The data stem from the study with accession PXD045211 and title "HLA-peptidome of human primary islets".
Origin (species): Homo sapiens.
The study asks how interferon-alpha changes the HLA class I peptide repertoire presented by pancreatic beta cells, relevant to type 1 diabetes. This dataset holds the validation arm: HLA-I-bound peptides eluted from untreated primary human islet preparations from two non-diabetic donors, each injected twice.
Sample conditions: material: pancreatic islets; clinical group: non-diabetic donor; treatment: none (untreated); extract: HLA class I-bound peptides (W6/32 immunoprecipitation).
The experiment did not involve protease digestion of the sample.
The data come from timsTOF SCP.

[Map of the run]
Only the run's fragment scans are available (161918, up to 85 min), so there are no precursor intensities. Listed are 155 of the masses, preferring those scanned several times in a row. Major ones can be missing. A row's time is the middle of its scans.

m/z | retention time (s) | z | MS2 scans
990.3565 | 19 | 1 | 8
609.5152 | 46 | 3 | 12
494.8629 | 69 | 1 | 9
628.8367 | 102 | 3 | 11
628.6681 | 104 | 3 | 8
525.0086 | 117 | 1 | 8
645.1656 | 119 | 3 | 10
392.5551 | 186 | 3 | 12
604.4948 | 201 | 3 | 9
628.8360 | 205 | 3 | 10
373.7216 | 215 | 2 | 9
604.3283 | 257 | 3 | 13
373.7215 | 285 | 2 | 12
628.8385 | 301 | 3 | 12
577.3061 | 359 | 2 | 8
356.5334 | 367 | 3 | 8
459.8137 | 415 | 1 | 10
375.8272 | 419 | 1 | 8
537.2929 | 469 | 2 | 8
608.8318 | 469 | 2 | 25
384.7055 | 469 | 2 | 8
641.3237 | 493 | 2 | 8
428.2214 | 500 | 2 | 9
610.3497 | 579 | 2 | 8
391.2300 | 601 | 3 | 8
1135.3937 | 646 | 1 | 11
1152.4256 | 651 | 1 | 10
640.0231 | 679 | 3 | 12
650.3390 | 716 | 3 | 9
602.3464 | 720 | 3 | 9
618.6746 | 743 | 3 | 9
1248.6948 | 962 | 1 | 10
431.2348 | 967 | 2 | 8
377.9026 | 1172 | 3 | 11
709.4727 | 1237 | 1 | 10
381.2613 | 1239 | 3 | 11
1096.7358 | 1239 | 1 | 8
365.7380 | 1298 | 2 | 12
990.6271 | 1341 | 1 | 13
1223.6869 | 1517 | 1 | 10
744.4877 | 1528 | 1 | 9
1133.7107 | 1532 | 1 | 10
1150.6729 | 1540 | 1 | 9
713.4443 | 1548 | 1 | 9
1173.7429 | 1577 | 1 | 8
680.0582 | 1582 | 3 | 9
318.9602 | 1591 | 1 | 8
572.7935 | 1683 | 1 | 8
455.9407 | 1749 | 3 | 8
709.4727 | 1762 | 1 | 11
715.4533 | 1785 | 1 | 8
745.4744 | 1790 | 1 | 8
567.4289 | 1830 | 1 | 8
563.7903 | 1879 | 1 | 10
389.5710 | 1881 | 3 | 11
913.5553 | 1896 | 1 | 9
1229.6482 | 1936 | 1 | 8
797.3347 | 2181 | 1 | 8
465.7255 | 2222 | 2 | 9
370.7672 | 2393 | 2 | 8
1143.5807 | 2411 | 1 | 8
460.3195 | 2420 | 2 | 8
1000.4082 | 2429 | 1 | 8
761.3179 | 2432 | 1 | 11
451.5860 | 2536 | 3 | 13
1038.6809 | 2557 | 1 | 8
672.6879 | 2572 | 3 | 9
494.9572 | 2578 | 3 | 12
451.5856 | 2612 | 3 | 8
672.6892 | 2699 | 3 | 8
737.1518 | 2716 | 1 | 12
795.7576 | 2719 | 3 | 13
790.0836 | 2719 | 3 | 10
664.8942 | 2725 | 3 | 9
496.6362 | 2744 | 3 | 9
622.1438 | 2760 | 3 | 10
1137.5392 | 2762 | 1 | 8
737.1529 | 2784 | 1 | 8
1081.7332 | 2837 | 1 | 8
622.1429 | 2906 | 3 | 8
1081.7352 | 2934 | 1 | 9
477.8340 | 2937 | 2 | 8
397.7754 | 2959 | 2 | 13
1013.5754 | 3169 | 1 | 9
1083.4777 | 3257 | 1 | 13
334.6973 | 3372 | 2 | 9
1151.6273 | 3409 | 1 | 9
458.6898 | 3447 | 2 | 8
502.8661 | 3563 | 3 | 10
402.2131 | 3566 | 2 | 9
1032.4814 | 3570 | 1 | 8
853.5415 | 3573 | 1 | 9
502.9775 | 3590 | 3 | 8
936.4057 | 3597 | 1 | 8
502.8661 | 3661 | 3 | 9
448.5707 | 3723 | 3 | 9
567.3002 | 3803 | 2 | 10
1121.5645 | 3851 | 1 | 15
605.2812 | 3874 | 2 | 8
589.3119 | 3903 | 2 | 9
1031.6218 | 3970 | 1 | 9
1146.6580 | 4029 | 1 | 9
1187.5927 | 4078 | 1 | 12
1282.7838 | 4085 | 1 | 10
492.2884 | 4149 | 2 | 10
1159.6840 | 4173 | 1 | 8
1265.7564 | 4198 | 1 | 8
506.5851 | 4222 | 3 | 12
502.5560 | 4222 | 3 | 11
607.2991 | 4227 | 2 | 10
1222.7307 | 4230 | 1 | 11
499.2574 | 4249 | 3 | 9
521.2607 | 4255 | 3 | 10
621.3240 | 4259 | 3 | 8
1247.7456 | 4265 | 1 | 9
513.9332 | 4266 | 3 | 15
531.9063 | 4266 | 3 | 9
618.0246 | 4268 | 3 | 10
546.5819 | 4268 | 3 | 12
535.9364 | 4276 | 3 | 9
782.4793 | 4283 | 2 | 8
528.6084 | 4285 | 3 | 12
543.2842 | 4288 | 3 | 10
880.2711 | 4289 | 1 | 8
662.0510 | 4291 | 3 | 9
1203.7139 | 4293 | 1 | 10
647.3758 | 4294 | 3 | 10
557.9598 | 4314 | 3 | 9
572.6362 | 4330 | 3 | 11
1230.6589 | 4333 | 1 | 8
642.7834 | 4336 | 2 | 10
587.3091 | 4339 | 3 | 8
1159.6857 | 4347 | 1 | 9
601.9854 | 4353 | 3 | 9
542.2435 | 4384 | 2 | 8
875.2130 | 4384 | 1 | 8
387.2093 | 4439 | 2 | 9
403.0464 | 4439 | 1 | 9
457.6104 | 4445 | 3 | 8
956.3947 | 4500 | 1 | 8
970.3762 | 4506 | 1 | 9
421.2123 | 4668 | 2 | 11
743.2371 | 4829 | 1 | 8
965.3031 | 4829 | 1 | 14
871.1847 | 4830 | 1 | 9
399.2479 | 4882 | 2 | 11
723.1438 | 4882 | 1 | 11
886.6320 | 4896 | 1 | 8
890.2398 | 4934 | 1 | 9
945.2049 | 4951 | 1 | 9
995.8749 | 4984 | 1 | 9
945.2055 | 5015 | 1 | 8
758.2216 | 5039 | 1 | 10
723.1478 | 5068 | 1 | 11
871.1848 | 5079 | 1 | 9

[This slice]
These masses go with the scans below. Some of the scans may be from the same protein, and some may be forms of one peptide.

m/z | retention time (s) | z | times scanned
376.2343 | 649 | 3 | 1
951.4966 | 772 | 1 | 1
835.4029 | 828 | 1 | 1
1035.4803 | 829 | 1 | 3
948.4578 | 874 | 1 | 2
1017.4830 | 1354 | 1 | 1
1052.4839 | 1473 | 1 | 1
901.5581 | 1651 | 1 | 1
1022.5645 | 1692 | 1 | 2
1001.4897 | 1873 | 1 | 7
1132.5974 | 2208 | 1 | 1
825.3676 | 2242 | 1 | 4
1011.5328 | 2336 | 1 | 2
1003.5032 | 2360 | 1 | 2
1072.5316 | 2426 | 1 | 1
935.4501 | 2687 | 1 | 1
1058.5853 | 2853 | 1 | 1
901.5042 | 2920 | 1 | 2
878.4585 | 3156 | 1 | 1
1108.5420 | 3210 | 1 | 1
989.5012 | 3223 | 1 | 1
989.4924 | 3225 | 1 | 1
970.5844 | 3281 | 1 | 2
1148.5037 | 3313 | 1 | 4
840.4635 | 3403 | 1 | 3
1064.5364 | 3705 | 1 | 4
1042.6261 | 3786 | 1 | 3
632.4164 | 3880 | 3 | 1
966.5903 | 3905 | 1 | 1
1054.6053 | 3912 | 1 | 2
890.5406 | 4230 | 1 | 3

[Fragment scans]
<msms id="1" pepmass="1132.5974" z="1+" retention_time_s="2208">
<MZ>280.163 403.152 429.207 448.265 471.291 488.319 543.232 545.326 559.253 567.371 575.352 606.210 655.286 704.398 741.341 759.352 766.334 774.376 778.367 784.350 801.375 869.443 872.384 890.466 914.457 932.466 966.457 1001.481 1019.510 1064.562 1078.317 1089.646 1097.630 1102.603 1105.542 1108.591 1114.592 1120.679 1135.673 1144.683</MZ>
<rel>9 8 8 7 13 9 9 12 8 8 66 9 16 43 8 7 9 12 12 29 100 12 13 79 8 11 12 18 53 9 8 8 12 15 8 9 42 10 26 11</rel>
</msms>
Match: LEGEESRISL
How sure: 99%
From: Vimentin (VIM, P08670)
Marked peaks: 403.152 -> int. GEES, 429.207 -> b4, 488.319 -> y4, 575.352 -> y5, 704.398 -> y6, 784.350 -> b7-NH3, 801.375 -> b7, 890.466 -> y8, 914.457 -> b8, 1001.481 -> b9, 1019.510 -> y9, 1114.592 -> parent-H2O

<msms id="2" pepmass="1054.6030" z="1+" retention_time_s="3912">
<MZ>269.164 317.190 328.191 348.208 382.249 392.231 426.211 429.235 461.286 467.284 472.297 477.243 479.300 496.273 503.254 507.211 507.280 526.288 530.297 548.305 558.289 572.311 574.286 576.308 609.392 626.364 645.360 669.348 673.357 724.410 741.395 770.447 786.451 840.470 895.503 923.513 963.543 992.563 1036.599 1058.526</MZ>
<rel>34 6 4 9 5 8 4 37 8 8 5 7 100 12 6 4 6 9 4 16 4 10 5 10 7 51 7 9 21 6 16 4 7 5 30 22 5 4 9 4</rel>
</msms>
Match: TLVDFPLHL
How sure: 99%
From: MAP kinase-activating death domain protein (MADD, Q8WXG6)
Marked peaks: 269.164 -> y2, 328.191 -> int. LVD, 348.208 -> int. PLH, 382.249 -> y3, 429.235 -> b4, 461.286 -> y4-H2O, 479.300 -> y4, 548.305 -> a5, 558.289 -> b5-H2O, 576.308 -> b5, 626.364 -> y5, 645.360 -> a6, 673.357 -> b6, 741.395 -> y6, 786.451 -> b7, 840.470 -> y7, 895.503 -> a8, 923.513 -> b8, 1036.599 -> parent-H2O

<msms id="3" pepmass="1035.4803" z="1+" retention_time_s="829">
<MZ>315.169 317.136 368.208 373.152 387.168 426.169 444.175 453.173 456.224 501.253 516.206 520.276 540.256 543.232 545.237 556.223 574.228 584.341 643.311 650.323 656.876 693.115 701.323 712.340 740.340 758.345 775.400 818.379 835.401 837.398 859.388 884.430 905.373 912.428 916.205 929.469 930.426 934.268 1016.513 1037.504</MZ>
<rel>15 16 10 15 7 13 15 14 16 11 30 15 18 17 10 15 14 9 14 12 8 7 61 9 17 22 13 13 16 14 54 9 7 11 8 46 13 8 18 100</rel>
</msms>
Match: AEWEGKGTAS
How sure: 99%
From: WD repeat-containing protein 26 (WDR26, Q9H7D7)
Marked peaks: 315.169 -> int. EGK, 373.152 -> int. WEG, 387.168 -> b3, 516.206 -> b4, 520.276 -> y6, 701.323 -> b6, 740.340 -> b7-H2O, 758.345 -> b7, 818.379 -> y8-NH3, 835.401 -> y8, 859.388 -> b8, 912.428 -> b9-H2O, 930.426 -> b9

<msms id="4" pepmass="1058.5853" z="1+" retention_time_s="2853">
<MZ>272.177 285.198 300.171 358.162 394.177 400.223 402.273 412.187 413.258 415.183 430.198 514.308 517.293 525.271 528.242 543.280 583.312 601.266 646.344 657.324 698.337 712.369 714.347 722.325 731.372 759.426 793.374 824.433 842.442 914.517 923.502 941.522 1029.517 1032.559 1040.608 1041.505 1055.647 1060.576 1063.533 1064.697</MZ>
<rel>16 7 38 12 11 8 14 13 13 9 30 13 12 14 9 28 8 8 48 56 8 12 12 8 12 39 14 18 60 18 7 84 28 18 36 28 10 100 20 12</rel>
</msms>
Match: WLIEDGKVV
How sure: 99%
From: Nuclear migration protein nudC (NUDC, Q9Y266)
Marked peaks: 272.177 -> a2, 285.198 -> int. GKV, 300.171 -> b2, 358.162 -> int. IED, 400.223 -> int. DGKV, 402.273 -> y4, 413.258 -> b3, 415.183 -> int. IEDG, 430.198 -> int. EDGK, 517.293 -> y5, 646.344 -> y6, 657.324 -> b5, 714.347 -> b6, 759.426 -> y7, 824.433 -> b7-H2O, 842.442 -> b7, 923.502 -> b8-H2O, 941.522 -> b8

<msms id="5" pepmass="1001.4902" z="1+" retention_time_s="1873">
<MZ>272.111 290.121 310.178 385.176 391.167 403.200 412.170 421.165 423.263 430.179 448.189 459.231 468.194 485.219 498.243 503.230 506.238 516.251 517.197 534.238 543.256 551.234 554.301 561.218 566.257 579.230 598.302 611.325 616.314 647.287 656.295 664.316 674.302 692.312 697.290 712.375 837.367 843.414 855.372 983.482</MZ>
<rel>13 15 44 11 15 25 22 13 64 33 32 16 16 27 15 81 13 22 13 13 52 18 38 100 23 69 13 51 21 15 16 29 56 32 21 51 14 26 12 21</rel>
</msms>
Match: GTMTGMLYK
How sure: 99%
From: Mitochondrial import inner membrane translocase subunit Tim23B (TIMM23B, Q5SRD1) (or a close relative)
Marked peaks: 290.121 -> b3, 310.178 -> y2, 391.167 -> b4, 403.200 -> int. TGML, 421.165 -> int. MTGM, 423.263 -> y3, 430.179 -> b5-H2O, 448.189 -> b5, 551.234 -> a6, 554.301 -> y4, 561.218 -> b6-H2O, 579.230 -> b6, 611.325 -> y5, 664.316 -> a7, 674.302 -> b7-H2O, 692.312 -> b7, 712.375 -> y6, 837.367 -> b8-H2O, 843.414 -> y7, 855.372 -> b8, 983.482 -> parent-H2O

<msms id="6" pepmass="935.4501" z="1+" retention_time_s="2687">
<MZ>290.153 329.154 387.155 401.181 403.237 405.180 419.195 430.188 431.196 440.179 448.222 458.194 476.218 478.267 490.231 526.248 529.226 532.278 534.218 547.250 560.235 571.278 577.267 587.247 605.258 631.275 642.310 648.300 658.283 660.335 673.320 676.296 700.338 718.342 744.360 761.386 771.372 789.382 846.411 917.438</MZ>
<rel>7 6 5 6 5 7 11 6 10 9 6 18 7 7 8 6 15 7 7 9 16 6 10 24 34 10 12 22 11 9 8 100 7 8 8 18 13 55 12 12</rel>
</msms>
Match: GEAEAFAIGA
How sure: 99%
From: Flotillin-1 (FLOT1, O75955)
Marked peaks: 290.153 -> int. AFA, 387.155 -> b4, 403.237 -> int. AFAI, 419.195 -> int. AEAF, 440.179 -> b5-H2O, 458.194 -> b5, 478.267 -> y5, 577.267 -> a6, 587.247 -> b6-H2O, 605.258 -> b6, 648.300 -> a7, 658.283 -> b7-H2O, 660.335 -> y7-H2O, 676.296 -> b7, 761.386 -> a8, 771.372 -> b8-H2O, 789.382 -> b8, 846.411 -> b9, 917.438 -> parent-H2O

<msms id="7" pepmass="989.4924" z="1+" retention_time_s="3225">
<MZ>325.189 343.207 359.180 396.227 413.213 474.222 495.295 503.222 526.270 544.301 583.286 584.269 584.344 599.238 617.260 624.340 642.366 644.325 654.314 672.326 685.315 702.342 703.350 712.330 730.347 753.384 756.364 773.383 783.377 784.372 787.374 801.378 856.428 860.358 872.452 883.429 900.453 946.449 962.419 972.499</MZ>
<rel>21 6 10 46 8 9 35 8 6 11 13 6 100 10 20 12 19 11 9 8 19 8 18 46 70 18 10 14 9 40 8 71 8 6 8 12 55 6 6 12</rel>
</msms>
Match: EEFPNLAVA
How sure: 99%
From: Selenocysteine insertion sequence-binding protein 2 (SECISBP2, Q96T21)
Marked peaks: 325.189 -> int. PNL, 359.180 -> int. FPN, 396.227 -> int. PNLA, 495.295 -> int. PNLAV, 503.222 -> b4, 584.344 -> y6, 617.260 -> b5, 702.342 -> a6, 712.330 -> b6-H2O, 730.347 -> b6, 773.383 -> a7, 783.377 -> b7-H2O, 801.378 -> b7, 872.452 -> a8, 883.429 -> b8-NH3, 900.453 -> b8

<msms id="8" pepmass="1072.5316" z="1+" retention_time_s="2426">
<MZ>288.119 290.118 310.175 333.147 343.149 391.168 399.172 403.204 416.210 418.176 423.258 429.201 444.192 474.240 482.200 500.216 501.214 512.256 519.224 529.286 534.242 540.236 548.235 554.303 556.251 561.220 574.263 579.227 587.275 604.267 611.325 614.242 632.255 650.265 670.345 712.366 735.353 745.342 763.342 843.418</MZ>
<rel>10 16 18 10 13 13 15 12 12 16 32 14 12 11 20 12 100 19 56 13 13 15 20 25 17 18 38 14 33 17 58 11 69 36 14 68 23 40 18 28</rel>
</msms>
Compared with scan 5, the neutral mass is about 71.04 Da heavier. Recurring here: scan 5's y2, y3, y4, y5, y6 and y7. Moved by the same mass: scan 5's b5 to 519.224 (b6 here), b6 to 650.265 (b7 here), b7 to 763.342 (b8 here).
Match: AGTMTGMLYK
How sure: 99%
From: Mitochondrial import inner membrane translocase subunit Tim23B (TIMM23B, Q5SRD1) (or a close relative)
Marked peaks: 290.118 -> int. GTM, 310.175 -> y2, 391.168 -> int. GTMT, 403.204 -> int. TGML, 423.258 -> y3, 444.192 -> b5-H2O, 501.214 -> b6-H2O, 519.224 -> b6, 554.303 -> y4, 611.325 -> y5, 632.255 -> b7-H2O, 650.265 -> b7, 712.366 -> y6, 735.353 -> a8, 745.342 -> b8-H2O, 763.342 -> b8, 843.418 -> y7

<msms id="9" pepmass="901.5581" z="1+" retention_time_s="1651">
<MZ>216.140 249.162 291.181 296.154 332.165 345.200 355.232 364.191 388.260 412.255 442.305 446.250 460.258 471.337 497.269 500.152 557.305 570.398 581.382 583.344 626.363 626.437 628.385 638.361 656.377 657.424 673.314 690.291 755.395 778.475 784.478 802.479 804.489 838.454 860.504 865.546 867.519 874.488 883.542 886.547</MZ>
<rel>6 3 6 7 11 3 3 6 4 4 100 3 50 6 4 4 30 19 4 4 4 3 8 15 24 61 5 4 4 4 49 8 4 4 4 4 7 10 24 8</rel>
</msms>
Match: PFSKPVKV
How sure: 99%
From: Integrator complex subunit 4 (INTS4, Q96HW7)
Marked peaks: 332.165 -> b3, 412.255 -> int. SKPV, 442.305 -> y4, 460.258 -> b4, 557.305 -> b5, 570.398 -> y5, 628.385 -> a6, 638.361 -> b6-H2O, 656.377 -> b6, 657.424 -> y6, 784.478 -> b7, 804.489 -> y7, 883.542 -> parent-H2O

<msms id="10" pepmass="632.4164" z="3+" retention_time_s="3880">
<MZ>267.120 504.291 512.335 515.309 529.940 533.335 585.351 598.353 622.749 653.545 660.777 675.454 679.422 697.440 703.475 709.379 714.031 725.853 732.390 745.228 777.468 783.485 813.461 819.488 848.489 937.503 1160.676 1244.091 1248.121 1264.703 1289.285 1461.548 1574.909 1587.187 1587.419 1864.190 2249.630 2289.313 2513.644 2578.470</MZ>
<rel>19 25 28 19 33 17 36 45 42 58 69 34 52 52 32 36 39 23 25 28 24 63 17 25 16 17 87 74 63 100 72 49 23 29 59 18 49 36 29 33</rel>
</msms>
Match: no peptide assigned

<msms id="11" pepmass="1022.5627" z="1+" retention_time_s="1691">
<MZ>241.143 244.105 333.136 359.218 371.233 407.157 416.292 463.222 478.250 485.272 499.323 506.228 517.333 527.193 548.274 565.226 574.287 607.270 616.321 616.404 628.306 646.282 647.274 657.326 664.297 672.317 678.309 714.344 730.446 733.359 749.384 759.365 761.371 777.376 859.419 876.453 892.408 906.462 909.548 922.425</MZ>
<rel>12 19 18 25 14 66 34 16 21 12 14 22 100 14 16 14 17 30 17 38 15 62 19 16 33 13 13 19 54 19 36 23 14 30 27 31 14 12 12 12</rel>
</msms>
Match: YENVTGLVK
How sure: 99%
From: Focal adhesion kinase 1 (PTK2, Q05397)
Marked peaks: 371.233 -> int. VTGL, 407.157 -> b3, 416.292 -> y4, 499.323 -> y5-H2O, 506.228 -> b4, 517.333 -> y5, 607.270 -> b5, 616.404 -> y6, 646.282 -> b6-H2O, 647.274 -> b6-NH3, 664.297 -> b6, 730.446 -> y7, 749.384 -> a7, 759.365 -> b7-H2O, 777.376 -> b7, 859.419 -> b8-NH3, 876.453 -> b8

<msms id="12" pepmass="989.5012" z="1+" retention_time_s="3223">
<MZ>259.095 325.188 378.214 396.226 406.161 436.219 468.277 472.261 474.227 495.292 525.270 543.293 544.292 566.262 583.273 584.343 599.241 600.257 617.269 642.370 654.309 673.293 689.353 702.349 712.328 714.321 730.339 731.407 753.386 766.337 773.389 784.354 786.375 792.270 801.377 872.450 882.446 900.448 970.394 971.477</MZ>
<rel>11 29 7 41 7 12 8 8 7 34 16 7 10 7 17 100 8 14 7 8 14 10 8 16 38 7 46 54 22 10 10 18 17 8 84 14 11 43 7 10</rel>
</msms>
Same precursor as scan 7 and at about the same time. Recurring here: that scan's b5, b6, b7, b8 and y6.
Match: EEFPNLAVA
How sure: 99%
From: Selenocysteine insertion sequence-binding protein 2 (SECISBP2, Q96T21)
Marked peaks: 259.095 -> b2, 325.188 -> int. PNL, 396.226 -> int. PNLA, 406.161 -> b3, 472.261 -> int. FPNL, 495.292 -> int. PNLAV, 584.343 -> y6, 599.241 -> b5-H2O, 617.269 -> b5, 702.349 -> a6, 712.328 -> b6-H2O, 730.339 -> b6, 731.407 -> y7, 773.389 -> a7, 784.354 -> b7-NH3, 801.377 -> b7, 872.450 -> a8, 882.446 -> b8-H2O, 900.448 -> b8, 971.477 -> parent-H2O

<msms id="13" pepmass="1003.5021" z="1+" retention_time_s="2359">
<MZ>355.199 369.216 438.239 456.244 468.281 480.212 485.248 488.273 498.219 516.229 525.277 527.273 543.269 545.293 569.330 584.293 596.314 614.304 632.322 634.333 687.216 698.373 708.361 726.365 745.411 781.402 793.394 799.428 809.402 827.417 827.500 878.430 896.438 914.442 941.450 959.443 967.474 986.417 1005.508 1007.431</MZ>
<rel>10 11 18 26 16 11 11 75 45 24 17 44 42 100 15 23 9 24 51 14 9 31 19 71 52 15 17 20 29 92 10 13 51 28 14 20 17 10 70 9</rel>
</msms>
Match: EEISGPLTSA
How sure: 99%
From: Flotillin-1 (FLOT1, O75955)
Marked peaks: 355.199 -> int. ISGP, 369.216 -> int. GPLT, 488.273 -> y5, 498.219 -> b5-H2O, 516.229 -> b5, 527.273 -> y6-H2O, 545.293 -> y6, 614.304 -> y7-H2O, 632.322 -> y7, 698.373 -> a7, 708.361 -> b7-H2O, 726.365 -> b7, 745.411 -> y8, 799.428 -> a8, 809.402 -> b8-H2O, 827.417 -> b8, 896.438 -> b9-H2O, 914.442 -> b9

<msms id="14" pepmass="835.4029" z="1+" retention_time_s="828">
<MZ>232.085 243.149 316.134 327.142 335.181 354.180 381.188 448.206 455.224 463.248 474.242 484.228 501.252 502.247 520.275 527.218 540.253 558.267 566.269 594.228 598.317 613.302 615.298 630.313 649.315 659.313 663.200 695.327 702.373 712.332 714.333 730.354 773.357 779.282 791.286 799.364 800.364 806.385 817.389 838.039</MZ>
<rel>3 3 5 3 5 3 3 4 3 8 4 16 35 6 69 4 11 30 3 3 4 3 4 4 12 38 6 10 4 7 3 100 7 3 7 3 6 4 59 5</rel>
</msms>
Against scan 3, the neutral mass is about 200.08 Da lighter. The peaks in common include scan 3's y6. Moved by the same mass: scan 3's b4 to 316.134 (b2 here), b6 to 501.252 (b4 here), b7 to 558.267 (b5 here), b8 to 659.313 (b6 here), b9 to 730.354 (b7 here).
Match: WEGKGTAS
How sure: 99%
From: WD repeat-containing protein 26 (WDR26, Q9H7D7)
Marked peaks: 243.149 -> int. GKG, 316.134 -> b2, 463.248 -> y5, 484.228 -> b4-NH3, 501.252 -> b4, 502.247 -> b4 M+1, 520.275 -> y6, 540.253 -> b5-H2O, 558.267 -> b5, 649.315 -> y7, 659.313 -> b6, 712.332 -> b7-H2O, 730.354 -> b7, 817.389 -> parent-H2O

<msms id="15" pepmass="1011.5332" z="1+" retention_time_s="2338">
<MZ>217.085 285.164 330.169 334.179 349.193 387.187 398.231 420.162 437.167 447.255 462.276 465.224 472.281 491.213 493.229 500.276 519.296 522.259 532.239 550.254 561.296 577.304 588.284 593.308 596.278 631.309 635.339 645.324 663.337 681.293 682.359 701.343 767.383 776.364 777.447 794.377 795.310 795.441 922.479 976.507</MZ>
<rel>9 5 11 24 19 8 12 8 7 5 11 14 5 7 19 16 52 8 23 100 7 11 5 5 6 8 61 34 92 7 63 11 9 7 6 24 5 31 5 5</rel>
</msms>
Match: SEIYGLMKA
How sure: 99%
From: Glycerol kinase 3 (GK3, Q14409)
Marked peaks: 217.085 -> b2, 330.169 -> b3, 334.179 -> int. IYG, 349.193 -> y3, 447.255 -> int. IYGL, 462.276 -> y4, 465.224 -> int. YGLM, 493.229 -> b4, 519.296 -> y5, 522.259 -> a5, 532.239 -> b5-H2O, 550.254 -> b5, 635.339 -> a6, 645.324 -> b6-H2O, 663.337 -> b6, 682.359 -> y6, 776.364 -> b7-H2O, 794.377 -> b7, 795.441 -> y7, 922.479 -> b8

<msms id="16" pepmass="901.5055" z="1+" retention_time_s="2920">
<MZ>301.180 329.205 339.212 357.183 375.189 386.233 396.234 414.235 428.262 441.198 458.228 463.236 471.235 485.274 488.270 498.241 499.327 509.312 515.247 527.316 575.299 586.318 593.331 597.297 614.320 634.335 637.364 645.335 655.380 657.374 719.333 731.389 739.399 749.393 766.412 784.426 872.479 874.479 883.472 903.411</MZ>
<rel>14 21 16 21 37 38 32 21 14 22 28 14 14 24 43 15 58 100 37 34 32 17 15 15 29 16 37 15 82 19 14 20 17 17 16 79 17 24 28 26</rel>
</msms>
Match: GLVGSLQEV
How sure: 99%
From: Anaphase-promoting complex subunit 1 (ANAPC1, Q9H1A4)
Marked peaks: 375.189 -> y3, 386.233 -> a5, 396.234 -> b5-H2O, 414.235 -> b5, 458.228 -> int. SLQE, 471.235 -> y4-NH3, 488.270 -> y4, 499.327 -> a6, 509.312 -> b6-H2O, 527.316 -> b6, 575.299 -> y5, 614.320 -> y6-H2O, 637.364 -> b7-H2O, 655.380 -> b7, 731.389 -> y7, 766.412 -> b8-H2O, 784.426 -> b8, 883.472 -> parent-H2O

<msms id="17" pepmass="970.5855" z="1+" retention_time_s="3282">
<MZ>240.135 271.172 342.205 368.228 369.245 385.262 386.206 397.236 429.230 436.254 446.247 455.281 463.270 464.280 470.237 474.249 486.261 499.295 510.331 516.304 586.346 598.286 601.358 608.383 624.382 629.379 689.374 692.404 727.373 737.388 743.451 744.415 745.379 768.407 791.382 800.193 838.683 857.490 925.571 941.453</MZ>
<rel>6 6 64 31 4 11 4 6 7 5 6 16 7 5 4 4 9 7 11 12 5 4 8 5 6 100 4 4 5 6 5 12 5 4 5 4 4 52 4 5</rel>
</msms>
Match: LLDLMPRL
How sure: 98%
From: Integrator complex subunit 4 (INTS4, Q96HW7)
Marked peaks: 342.205 -> b3, 385.262 -> y3, 455.281 -> b4, 516.304 -> y4, 586.346 -> b5, 629.379 -> y5, 727.373 -> y6-NH3, 744.415 -> y6, 857.490 -> y7

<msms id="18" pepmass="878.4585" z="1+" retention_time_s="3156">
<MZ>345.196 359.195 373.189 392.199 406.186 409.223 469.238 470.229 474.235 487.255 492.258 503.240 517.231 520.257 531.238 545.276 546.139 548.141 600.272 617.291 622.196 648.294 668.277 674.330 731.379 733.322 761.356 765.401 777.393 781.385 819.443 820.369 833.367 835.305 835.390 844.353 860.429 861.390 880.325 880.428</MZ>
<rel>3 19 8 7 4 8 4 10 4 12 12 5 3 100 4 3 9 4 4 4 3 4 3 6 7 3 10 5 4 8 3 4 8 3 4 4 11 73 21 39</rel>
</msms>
Match: FPFQPGSV
How sure: 99%
From: Galectin-1 (LGALS1, P09382)
Marked peaks: 359.195 -> y4, 373.189 -> int. PFQ, 392.199 -> b3, 469.238 -> y5-H2O, 470.229 -> y5-NH3, 487.255 -> y5, 492.258 -> a4, 503.240 -> b4-NH3, 520.257 -> b4, 600.272 -> b5-NH3, 674.330 -> b6, 731.379 -> y7, 761.356 -> b7, 860.429 -> parent-H2O

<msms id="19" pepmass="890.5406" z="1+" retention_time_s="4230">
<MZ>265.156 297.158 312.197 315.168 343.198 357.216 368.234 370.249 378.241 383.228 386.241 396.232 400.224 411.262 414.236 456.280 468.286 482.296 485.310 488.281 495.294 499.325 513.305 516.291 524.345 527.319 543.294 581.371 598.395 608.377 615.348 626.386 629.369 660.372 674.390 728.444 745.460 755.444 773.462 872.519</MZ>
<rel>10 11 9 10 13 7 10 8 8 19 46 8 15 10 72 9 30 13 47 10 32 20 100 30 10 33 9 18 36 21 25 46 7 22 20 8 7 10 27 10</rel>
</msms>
Match: GLSGVVLFV
How sure: 90%
Not ruled out: AVDKVIFV (5%)
From: Claudin-23 (CLDN23, Q96B33)
Marked peaks for the leading candidate: 265.156 -> y2, 297.158 -> b4-H2O, 315.168 -> b4, 343.198 -> int. SGVV, 357.216 -> int. LSGV, 378.241 -> y3, 386.241 -> a5, 414.236 -> b5, 485.310 -> a6, 495.294 -> b6-H2O, 513.305 -> b6, 598.395 -> a7, 608.377 -> b7-H2O, 626.386 -> b7, 745.460 -> a8, 755.444 -> b8-H2O, 773.462 -> b8

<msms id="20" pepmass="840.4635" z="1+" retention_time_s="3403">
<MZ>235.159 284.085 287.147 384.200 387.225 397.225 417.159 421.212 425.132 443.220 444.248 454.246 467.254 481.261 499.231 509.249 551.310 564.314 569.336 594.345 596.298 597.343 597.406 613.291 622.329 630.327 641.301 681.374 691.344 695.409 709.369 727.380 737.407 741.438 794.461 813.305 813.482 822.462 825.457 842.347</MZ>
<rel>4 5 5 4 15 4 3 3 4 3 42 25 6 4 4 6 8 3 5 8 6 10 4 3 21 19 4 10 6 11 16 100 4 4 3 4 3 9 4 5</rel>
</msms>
Match: IPWGPASI
How sure: 99%
From: Tubulin gamma-2 chain (TUBG2, Q9NRH3) (or a close relative)
Marked peaks: 387.225 -> y4, 397.225 -> b3, 444.248 -> y5, 454.246 -> b4, 509.249 -> int. PWGPA, 630.327 -> y6, 681.374 -> a7, 709.369 -> b7, 727.380 -> y7

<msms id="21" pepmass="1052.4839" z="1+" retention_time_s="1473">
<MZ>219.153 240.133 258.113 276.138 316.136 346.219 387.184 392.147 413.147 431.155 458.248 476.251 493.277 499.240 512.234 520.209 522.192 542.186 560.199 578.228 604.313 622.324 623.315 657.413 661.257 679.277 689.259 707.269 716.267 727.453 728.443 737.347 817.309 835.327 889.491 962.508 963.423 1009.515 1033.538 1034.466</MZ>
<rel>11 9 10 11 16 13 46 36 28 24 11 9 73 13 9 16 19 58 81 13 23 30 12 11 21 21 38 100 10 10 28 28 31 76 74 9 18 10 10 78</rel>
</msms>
Match: EWDEFQKA
How sure: 99%
From: Zinc finger protein 830 (ZNF830, Q96NB3)
Marked peaks: 276.138 -> int. FQ, 392.147 -> int. DEF, 431.155 -> b3, 476.251 -> y4-NH3, 493.277 -> y4, 520.209 -> int. DEFQ, 542.186 -> b4-H2O, 560.199 -> b4, 578.228 -> int. WDEF, 604.313 -> y5-H2O, 622.324 -> y5, 679.277 -> a5, 689.259 -> b5-H2O, 707.269 -> b5, 737.347 -> y6, 817.309 -> b6-H2O, 835.327 -> b6, 963.423 -> b7, 1034.466 -> parent-H2O

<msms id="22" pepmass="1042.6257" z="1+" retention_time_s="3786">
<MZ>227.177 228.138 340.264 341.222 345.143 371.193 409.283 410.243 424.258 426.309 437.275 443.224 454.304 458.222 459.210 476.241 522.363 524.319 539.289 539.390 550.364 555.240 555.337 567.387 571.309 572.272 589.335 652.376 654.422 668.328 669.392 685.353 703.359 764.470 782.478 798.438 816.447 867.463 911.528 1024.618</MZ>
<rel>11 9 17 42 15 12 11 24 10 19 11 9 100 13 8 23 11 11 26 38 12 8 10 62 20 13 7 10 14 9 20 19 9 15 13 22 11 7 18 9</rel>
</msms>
Match: ILINISQEL
How sure: 99%
From: Peroxisome proliferator-activated receptor gamma coactivator 1-alpha (PPARGC1A, Q9UBK2)
Marked peaks: 227.177 -> b2, 228.138 -> int. IN, 340.264 -> b3, 341.222 -> int. LIN, 345.143 -> int. SQE, 371.193 -> y3-H2O, 426.309 -> a4, 437.275 -> b4-NH3, 443.224 -> int. NISQ, 454.304 -> b4, 458.222 -> y4-H2O, 459.210 -> y4-NH3, 476.241 -> y4, 539.390 -> a5, 550.364 -> b5-NH3, 567.387 -> b5, 571.309 -> y5-H2O, 589.335 -> y5, 654.422 -> b6, 685.353 -> y6-H2O, 703.359 -> y6, 764.470 -> b7-H2O, 782.478 -> b7, 798.438 -> y7-H2O, 816.447 -> y7, 911.528 -> b8, 1024.618 -> parent-H2O

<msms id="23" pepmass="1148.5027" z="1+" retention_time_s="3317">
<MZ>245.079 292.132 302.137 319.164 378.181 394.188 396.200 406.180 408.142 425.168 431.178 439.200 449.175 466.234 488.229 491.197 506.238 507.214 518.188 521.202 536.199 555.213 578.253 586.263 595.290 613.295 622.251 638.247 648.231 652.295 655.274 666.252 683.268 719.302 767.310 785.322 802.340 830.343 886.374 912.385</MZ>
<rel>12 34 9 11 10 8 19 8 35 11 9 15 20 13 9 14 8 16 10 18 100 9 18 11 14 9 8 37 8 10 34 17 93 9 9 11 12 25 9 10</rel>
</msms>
Match: DEYQFFTQA
How sure: 99%
From: Importin-8 (IPO8, O15397)
Marked peaks: 245.079 -> b2, 292.132 -> int. YQ, 319.164 -> y3, 378.181 -> int. FFT-H2O, 396.200 -> int. FFT, 408.142 -> b3, 439.200 -> int. YQF, 466.234 -> y4, 518.188 -> b4-H2O, 536.199 -> b4, 586.263 -> int. YQFF, 595.290 -> y5-H2O, 613.295 -> y5, 655.274 -> a5, 666.252 -> b5-NH3, 683.268 -> b5, 802.340 -> a6, 830.343 -> b6

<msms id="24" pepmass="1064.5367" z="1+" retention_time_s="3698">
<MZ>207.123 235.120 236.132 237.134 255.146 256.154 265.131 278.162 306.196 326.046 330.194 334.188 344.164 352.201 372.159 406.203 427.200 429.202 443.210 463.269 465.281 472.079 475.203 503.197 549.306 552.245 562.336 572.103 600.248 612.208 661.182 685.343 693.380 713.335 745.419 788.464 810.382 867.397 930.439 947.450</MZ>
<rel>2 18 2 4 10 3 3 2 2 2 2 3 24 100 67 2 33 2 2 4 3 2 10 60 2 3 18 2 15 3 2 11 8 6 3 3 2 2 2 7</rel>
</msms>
Match: (-17.03)-QPYMPIPHV
How sure: 99%
From: Inner nuclear membrane protein Man1 (LEMD3, Q9Y2U8)
Marked peaks: 207.123 -> int. PH-CO, 235.120 -> int. PH, 237.134 -> y2-H2O, 255.146 -> y2, 256.154 -> y2 M+1, 334.188 -> y3-H2O, 344.164 -> a3, 352.201 -> y3, 372.159 -> b3, 465.281 -> y4, 475.203 -> a4, 503.197 -> b4, 562.336 -> y5, 600.248 -> b5, 685.343 -> a6, 693.380 -> y6, 713.335 -> b6, 810.382 -> b7, 930.439 -> b8-NH3, 947.450 -> b8

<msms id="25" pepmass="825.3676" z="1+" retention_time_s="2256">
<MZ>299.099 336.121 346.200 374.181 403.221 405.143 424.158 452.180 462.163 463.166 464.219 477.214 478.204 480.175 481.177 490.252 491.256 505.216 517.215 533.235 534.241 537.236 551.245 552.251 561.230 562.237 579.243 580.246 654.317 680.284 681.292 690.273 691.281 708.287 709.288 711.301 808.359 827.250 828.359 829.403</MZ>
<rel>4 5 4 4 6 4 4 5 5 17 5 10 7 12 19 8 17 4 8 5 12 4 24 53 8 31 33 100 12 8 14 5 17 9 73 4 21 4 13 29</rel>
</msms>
Match: DGYSGVEV
How sure: 99%
From: Small ribosomal subunit protein uS3 (RPS3, P23396)
Marked peaks: 336.121 -> b3, 346.200 -> y3, 403.221 -> y4, 405.143 -> b4-H2O, 452.180 -> a5, 462.163 -> b5-H2O, 480.175 -> b5, 490.252 -> y5, 551.245 -> a6, 561.230 -> b6-H2O, 579.243 -> b6, 680.284 -> a7, 690.273 -> b7-H2O, 708.287 -> b7

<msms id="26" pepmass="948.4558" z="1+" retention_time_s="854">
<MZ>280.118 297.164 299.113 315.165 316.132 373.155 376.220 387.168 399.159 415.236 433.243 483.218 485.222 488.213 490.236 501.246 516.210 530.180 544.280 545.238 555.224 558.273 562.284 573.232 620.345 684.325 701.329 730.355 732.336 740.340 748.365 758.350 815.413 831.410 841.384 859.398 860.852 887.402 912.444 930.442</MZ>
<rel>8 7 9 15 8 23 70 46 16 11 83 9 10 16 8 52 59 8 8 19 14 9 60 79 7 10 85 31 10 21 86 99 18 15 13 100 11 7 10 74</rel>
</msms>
Against scan 3, the neutral mass is about 87.02 Da lighter. The peaks in common include scan 3's b3, b4, b6, b7 and b8. Shifted by that mass: scan 3's y6 to 433.243 (y5 here), y8 to 748.365 (y7 here).
Match: AEWEGKGTA
How sure: 99%
From: WD repeat-containing protein 26 (WDR26, Q9H7D7)
Marked peaks: 315.165 -> int. EGK, 316.132 -> int. EW, 373.155 -> int. WEG, 376.220 -> y4, 387.168 -> b3, 415.236 -> y5-H2O, 433.243 -> y5, 488.213 -> a4, 501.246 -> int. WEGK, 516.210 -> b4, 544.280 -> y6-H2O, 545.238 -> a5, 555.224 -> b5-H2O, 562.284 -> y6, 573.232 -> b5, 701.329 -> b6, 730.355 -> y7-H2O, 740.340 -> b7-H2O, 748.365 -> y7, 758.350 -> b7, 831.410 -> a8, 841.384 -> b8-H2O, 859.398 -> b8, 930.442 -> parent-H2O

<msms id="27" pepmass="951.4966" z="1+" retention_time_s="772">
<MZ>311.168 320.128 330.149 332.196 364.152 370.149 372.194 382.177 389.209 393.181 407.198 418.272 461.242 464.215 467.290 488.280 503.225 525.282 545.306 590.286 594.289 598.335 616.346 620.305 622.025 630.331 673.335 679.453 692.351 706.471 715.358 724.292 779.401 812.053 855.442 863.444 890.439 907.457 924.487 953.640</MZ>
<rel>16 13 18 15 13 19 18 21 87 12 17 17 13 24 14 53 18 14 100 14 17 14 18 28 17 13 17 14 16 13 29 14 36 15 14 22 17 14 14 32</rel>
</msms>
Match: ATYAGVGANK
How sure: 99%
From: ALS2 C-terminal-like protein (ALS2CL, Q60I27)
Marked peaks: 332.196 -> y3, 389.209 -> y4, 393.181 -> int. TYAG, 407.198 -> b4, 464.215 -> b5, 488.280 -> y5, 545.306 -> y6, 616.346 -> y7, 620.305 -> b7, 673.335 -> b8-H2O, 779.401 -> y8, 863.444 -> y9-NH3

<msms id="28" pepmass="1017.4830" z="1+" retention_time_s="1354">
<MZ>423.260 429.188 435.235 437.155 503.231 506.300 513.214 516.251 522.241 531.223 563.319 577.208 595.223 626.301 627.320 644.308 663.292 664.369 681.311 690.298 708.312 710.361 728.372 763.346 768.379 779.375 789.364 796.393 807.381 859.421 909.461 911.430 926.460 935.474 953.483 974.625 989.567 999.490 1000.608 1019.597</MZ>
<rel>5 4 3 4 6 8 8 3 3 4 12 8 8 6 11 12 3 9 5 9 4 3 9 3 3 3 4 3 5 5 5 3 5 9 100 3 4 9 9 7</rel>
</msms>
Compared with scan 5, the neutral mass is about 15.99 Da heavier. Shared peaks include that scan's y3. Shifted by that mass: scan 5's b6 to 595.223, b7 to 708.312, y5 to 627.320, y6 to 728.372, y7 to 859.421.
Match: GTMTGM(+15.99)LYK
How sure: 99%
From: Mitochondrial import inner membrane translocase subunit Tim23B (TIMM23B, Q5SRD1) (or a close relative)
Marked peaks: 423.260 -> y3, 437.155 -> int. MTGM(+15.99), 506.300 -> y4-CH4SO, 531.223 -> b6-CH4SO, 563.319 -> y5-CH4SO, 577.208 -> b6-H2O, 595.223 -> b6, 627.320 -> y5, 644.308 -> b7-CH4SO, 664.369 -> y6-CH4SO, 690.298 -> b7-H2O, 708.312 -> b7, 710.361 -> y6-H2O, 728.372 -> y6, 807.381 -> b8-CH4SO, 859.421 -> y7, 953.483 -> parent-CH4SO, 999.490 -> parent-H2O

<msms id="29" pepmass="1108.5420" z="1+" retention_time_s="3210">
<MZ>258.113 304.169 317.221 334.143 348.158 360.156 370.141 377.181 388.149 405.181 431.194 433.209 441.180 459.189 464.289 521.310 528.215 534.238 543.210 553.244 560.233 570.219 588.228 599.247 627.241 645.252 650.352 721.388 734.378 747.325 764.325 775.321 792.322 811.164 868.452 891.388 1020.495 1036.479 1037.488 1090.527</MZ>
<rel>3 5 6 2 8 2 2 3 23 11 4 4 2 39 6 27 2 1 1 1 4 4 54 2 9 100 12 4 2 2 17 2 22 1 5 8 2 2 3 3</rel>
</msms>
Match: (-17.03)-QEFAEGFVKA
How sure: 99%
From: Transcription factor JunD (JUND, P17535)
Marked peaks: 258.113 -> int. AEG, 304.169 -> int. GFV, 317.221 -> y3, 334.143 -> int. EGF, 348.158 -> int. EFA, 360.156 -> a3, 388.149 -> b3, 405.181 -> int. FAEG, 431.194 -> a4, 433.209 -> int. EGFV, 459.189 -> b4, 464.289 -> y4, 521.310 -> y5, 560.233 -> a5, 570.219 -> b5-H2O, 588.228 -> b5, 627.241 -> b6-H2O, 645.252 -> b6, 650.352 -> y6, 721.388 -> y7, 764.325 -> a7, 792.322 -> b7, 868.452 -> y8, 891.388 -> b8, 1090.527 -> parent-H2O

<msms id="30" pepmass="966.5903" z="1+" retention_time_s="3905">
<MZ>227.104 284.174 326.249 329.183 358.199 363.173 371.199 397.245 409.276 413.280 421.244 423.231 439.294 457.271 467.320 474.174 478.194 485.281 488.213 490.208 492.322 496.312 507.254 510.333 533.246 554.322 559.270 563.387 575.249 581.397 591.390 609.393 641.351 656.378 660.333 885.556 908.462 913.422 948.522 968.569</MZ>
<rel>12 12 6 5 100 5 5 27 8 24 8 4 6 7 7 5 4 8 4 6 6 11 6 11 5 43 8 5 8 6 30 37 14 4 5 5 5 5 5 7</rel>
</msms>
Match: VLLSPVPEL
How sure: 99%
From: Anaphase-promoting complex subunit 1 (ANAPC1, Q9H1A4)
Marked peaks: 227.104 -> int. PE, 326.249 -> b3, 358.199 -> y3, 397.245 -> int. LSPV, 413.280 -> b4, 423.231 -> int. PVPE, 457.271 -> y4, 492.322 -> b5-H2O, 510.333 -> b5, 554.322 -> y5, 591.390 -> b6-H2O, 609.393 -> b6, 641.351 -> y6

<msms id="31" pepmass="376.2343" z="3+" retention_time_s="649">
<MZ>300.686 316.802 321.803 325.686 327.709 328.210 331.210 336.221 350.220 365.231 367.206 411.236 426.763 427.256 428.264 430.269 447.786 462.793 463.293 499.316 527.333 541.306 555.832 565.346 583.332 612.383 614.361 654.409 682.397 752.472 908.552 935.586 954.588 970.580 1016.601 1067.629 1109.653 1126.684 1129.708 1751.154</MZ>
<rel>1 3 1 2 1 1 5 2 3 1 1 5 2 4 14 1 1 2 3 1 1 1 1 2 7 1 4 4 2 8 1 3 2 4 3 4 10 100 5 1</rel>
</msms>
Match: RLRSSVPGVR
How sure: 99%
From: Vimentin (VIM, P08670)
Marked peaks: 300.686 -> b5++, 331.210 -> y3, 350.220 -> b6++, 411.236 -> y4-NH3, 427.256 -> b8++, 428.264 -> y4, 527.333 -> y5, 583.332 -> b5-NH3, 614.361 -> y6, 682.397 -> b6-NH3, 970.580 -> y9, 1126.684 -> parent

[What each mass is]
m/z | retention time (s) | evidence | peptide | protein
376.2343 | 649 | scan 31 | RLRSSVPGVR | VIM
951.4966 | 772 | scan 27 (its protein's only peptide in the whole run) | ATYAGVGANK | ALS2CL (rests on one peptide)
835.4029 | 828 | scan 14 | WEGKGTAS | WDR26
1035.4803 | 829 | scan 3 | AEWEGKGTAS | WDR26
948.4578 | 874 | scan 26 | AEWEGKGTA | WDR26
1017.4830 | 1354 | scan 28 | GTMTGM(+15.99)LYK | TIMM23B (or a close relative)
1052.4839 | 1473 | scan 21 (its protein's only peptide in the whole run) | EWDEFQKA | ZNF830 (rests on one peptide)
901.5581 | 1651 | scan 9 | PFSKPVKV | INTS4
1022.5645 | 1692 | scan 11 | YENVTGLVK | PTK2
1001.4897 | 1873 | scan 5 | GTMTGMLYK | TIMM23B (or a close relative)
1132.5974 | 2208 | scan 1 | LEGEESRISL | VIM
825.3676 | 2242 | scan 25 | DGYSGVEV | RPS3
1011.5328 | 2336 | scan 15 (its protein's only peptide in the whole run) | SEIYGLMKA | GK3 (rests on one peptide)
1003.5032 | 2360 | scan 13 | EEISGPLTSA | FLOT1
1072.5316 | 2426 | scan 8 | AGTMTGMLYK | TIMM23B (or a close relative)
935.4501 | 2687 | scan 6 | GEAEAFAIGA | FLOT1
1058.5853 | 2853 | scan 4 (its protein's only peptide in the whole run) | WLIEDGKVV | NUDC (rests on one peptide)
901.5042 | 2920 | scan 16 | GLVGSLQEV | ANAPC1
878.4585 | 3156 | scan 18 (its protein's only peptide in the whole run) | FPFQPGSV | LGALS1 (rests on one peptide)
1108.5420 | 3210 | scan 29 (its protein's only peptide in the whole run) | (-17.03)-QEFAEGFVKA | JUND (rests on one peptide)
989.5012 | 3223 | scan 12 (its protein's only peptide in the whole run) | EEFPNLAVA | SECISBP2 (rests on one peptide)
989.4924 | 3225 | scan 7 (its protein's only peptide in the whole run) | EEFPNLAVA | SECISBP2 (rests on one peptide)
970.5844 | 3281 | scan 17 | LLDLMPRL | INTS4
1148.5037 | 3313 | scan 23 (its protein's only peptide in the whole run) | DEYQFFTQA | IPO8 (rests on one peptide)
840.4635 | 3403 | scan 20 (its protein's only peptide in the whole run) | IPWGPASI | TUBG2 (or a close relative) (rests on one peptide)
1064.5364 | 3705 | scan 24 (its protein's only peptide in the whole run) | (-17.03)-QPYMPIPHV | LEMD3 (rests on one peptide)
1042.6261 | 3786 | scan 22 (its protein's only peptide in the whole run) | ILINISQEL | PPARGC1A (rests on one peptide)
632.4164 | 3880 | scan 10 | unknown | -
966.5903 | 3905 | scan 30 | VLLSPVPEL | ANAPC1
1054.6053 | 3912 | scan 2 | TLVDFPLHL | MADD
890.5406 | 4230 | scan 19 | GLSGVVLFV | CLDN23

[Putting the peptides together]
- Scans 1 and 31: 2 peptides of Vimentin (VIM, P08670). These scans cover residues 69-78 and 404-413 of its 466 residues.
- Scans 3, 14 and 26: 3 peptides of WD repeat-containing protein 26 (WDR26, Q9H7D7). These scans cover residues 269-278 of its 661 residues.
- Scans 5, 8 and 28: 2 peptides of Mitochondrial import inner membrane translocase subunit Tim23B (TIMM23B, Q5SRD1). These scans cover residues 160-169 of its 188 residues. Each could also come from a close relative.
- Scans 6 and 13: 2 peptides of Flotillin-1 (FLOT1, O75955). These scans cover residues 320-329 and 366-375 of its 427 residues.
- Scans 9 and 17: 2 peptides of Integrator complex subunit 4 (INTS4, Q96HW7). These scans cover residues 780-787 and 947-954 of its 963 residues.
- Scans 16 and 30: 2 peptides of Anaphase-promoting complex subunit 1 (ANAPC1, Q9H1A4). These scans cover residues 56-64 and 552-560 of its 1944 residues.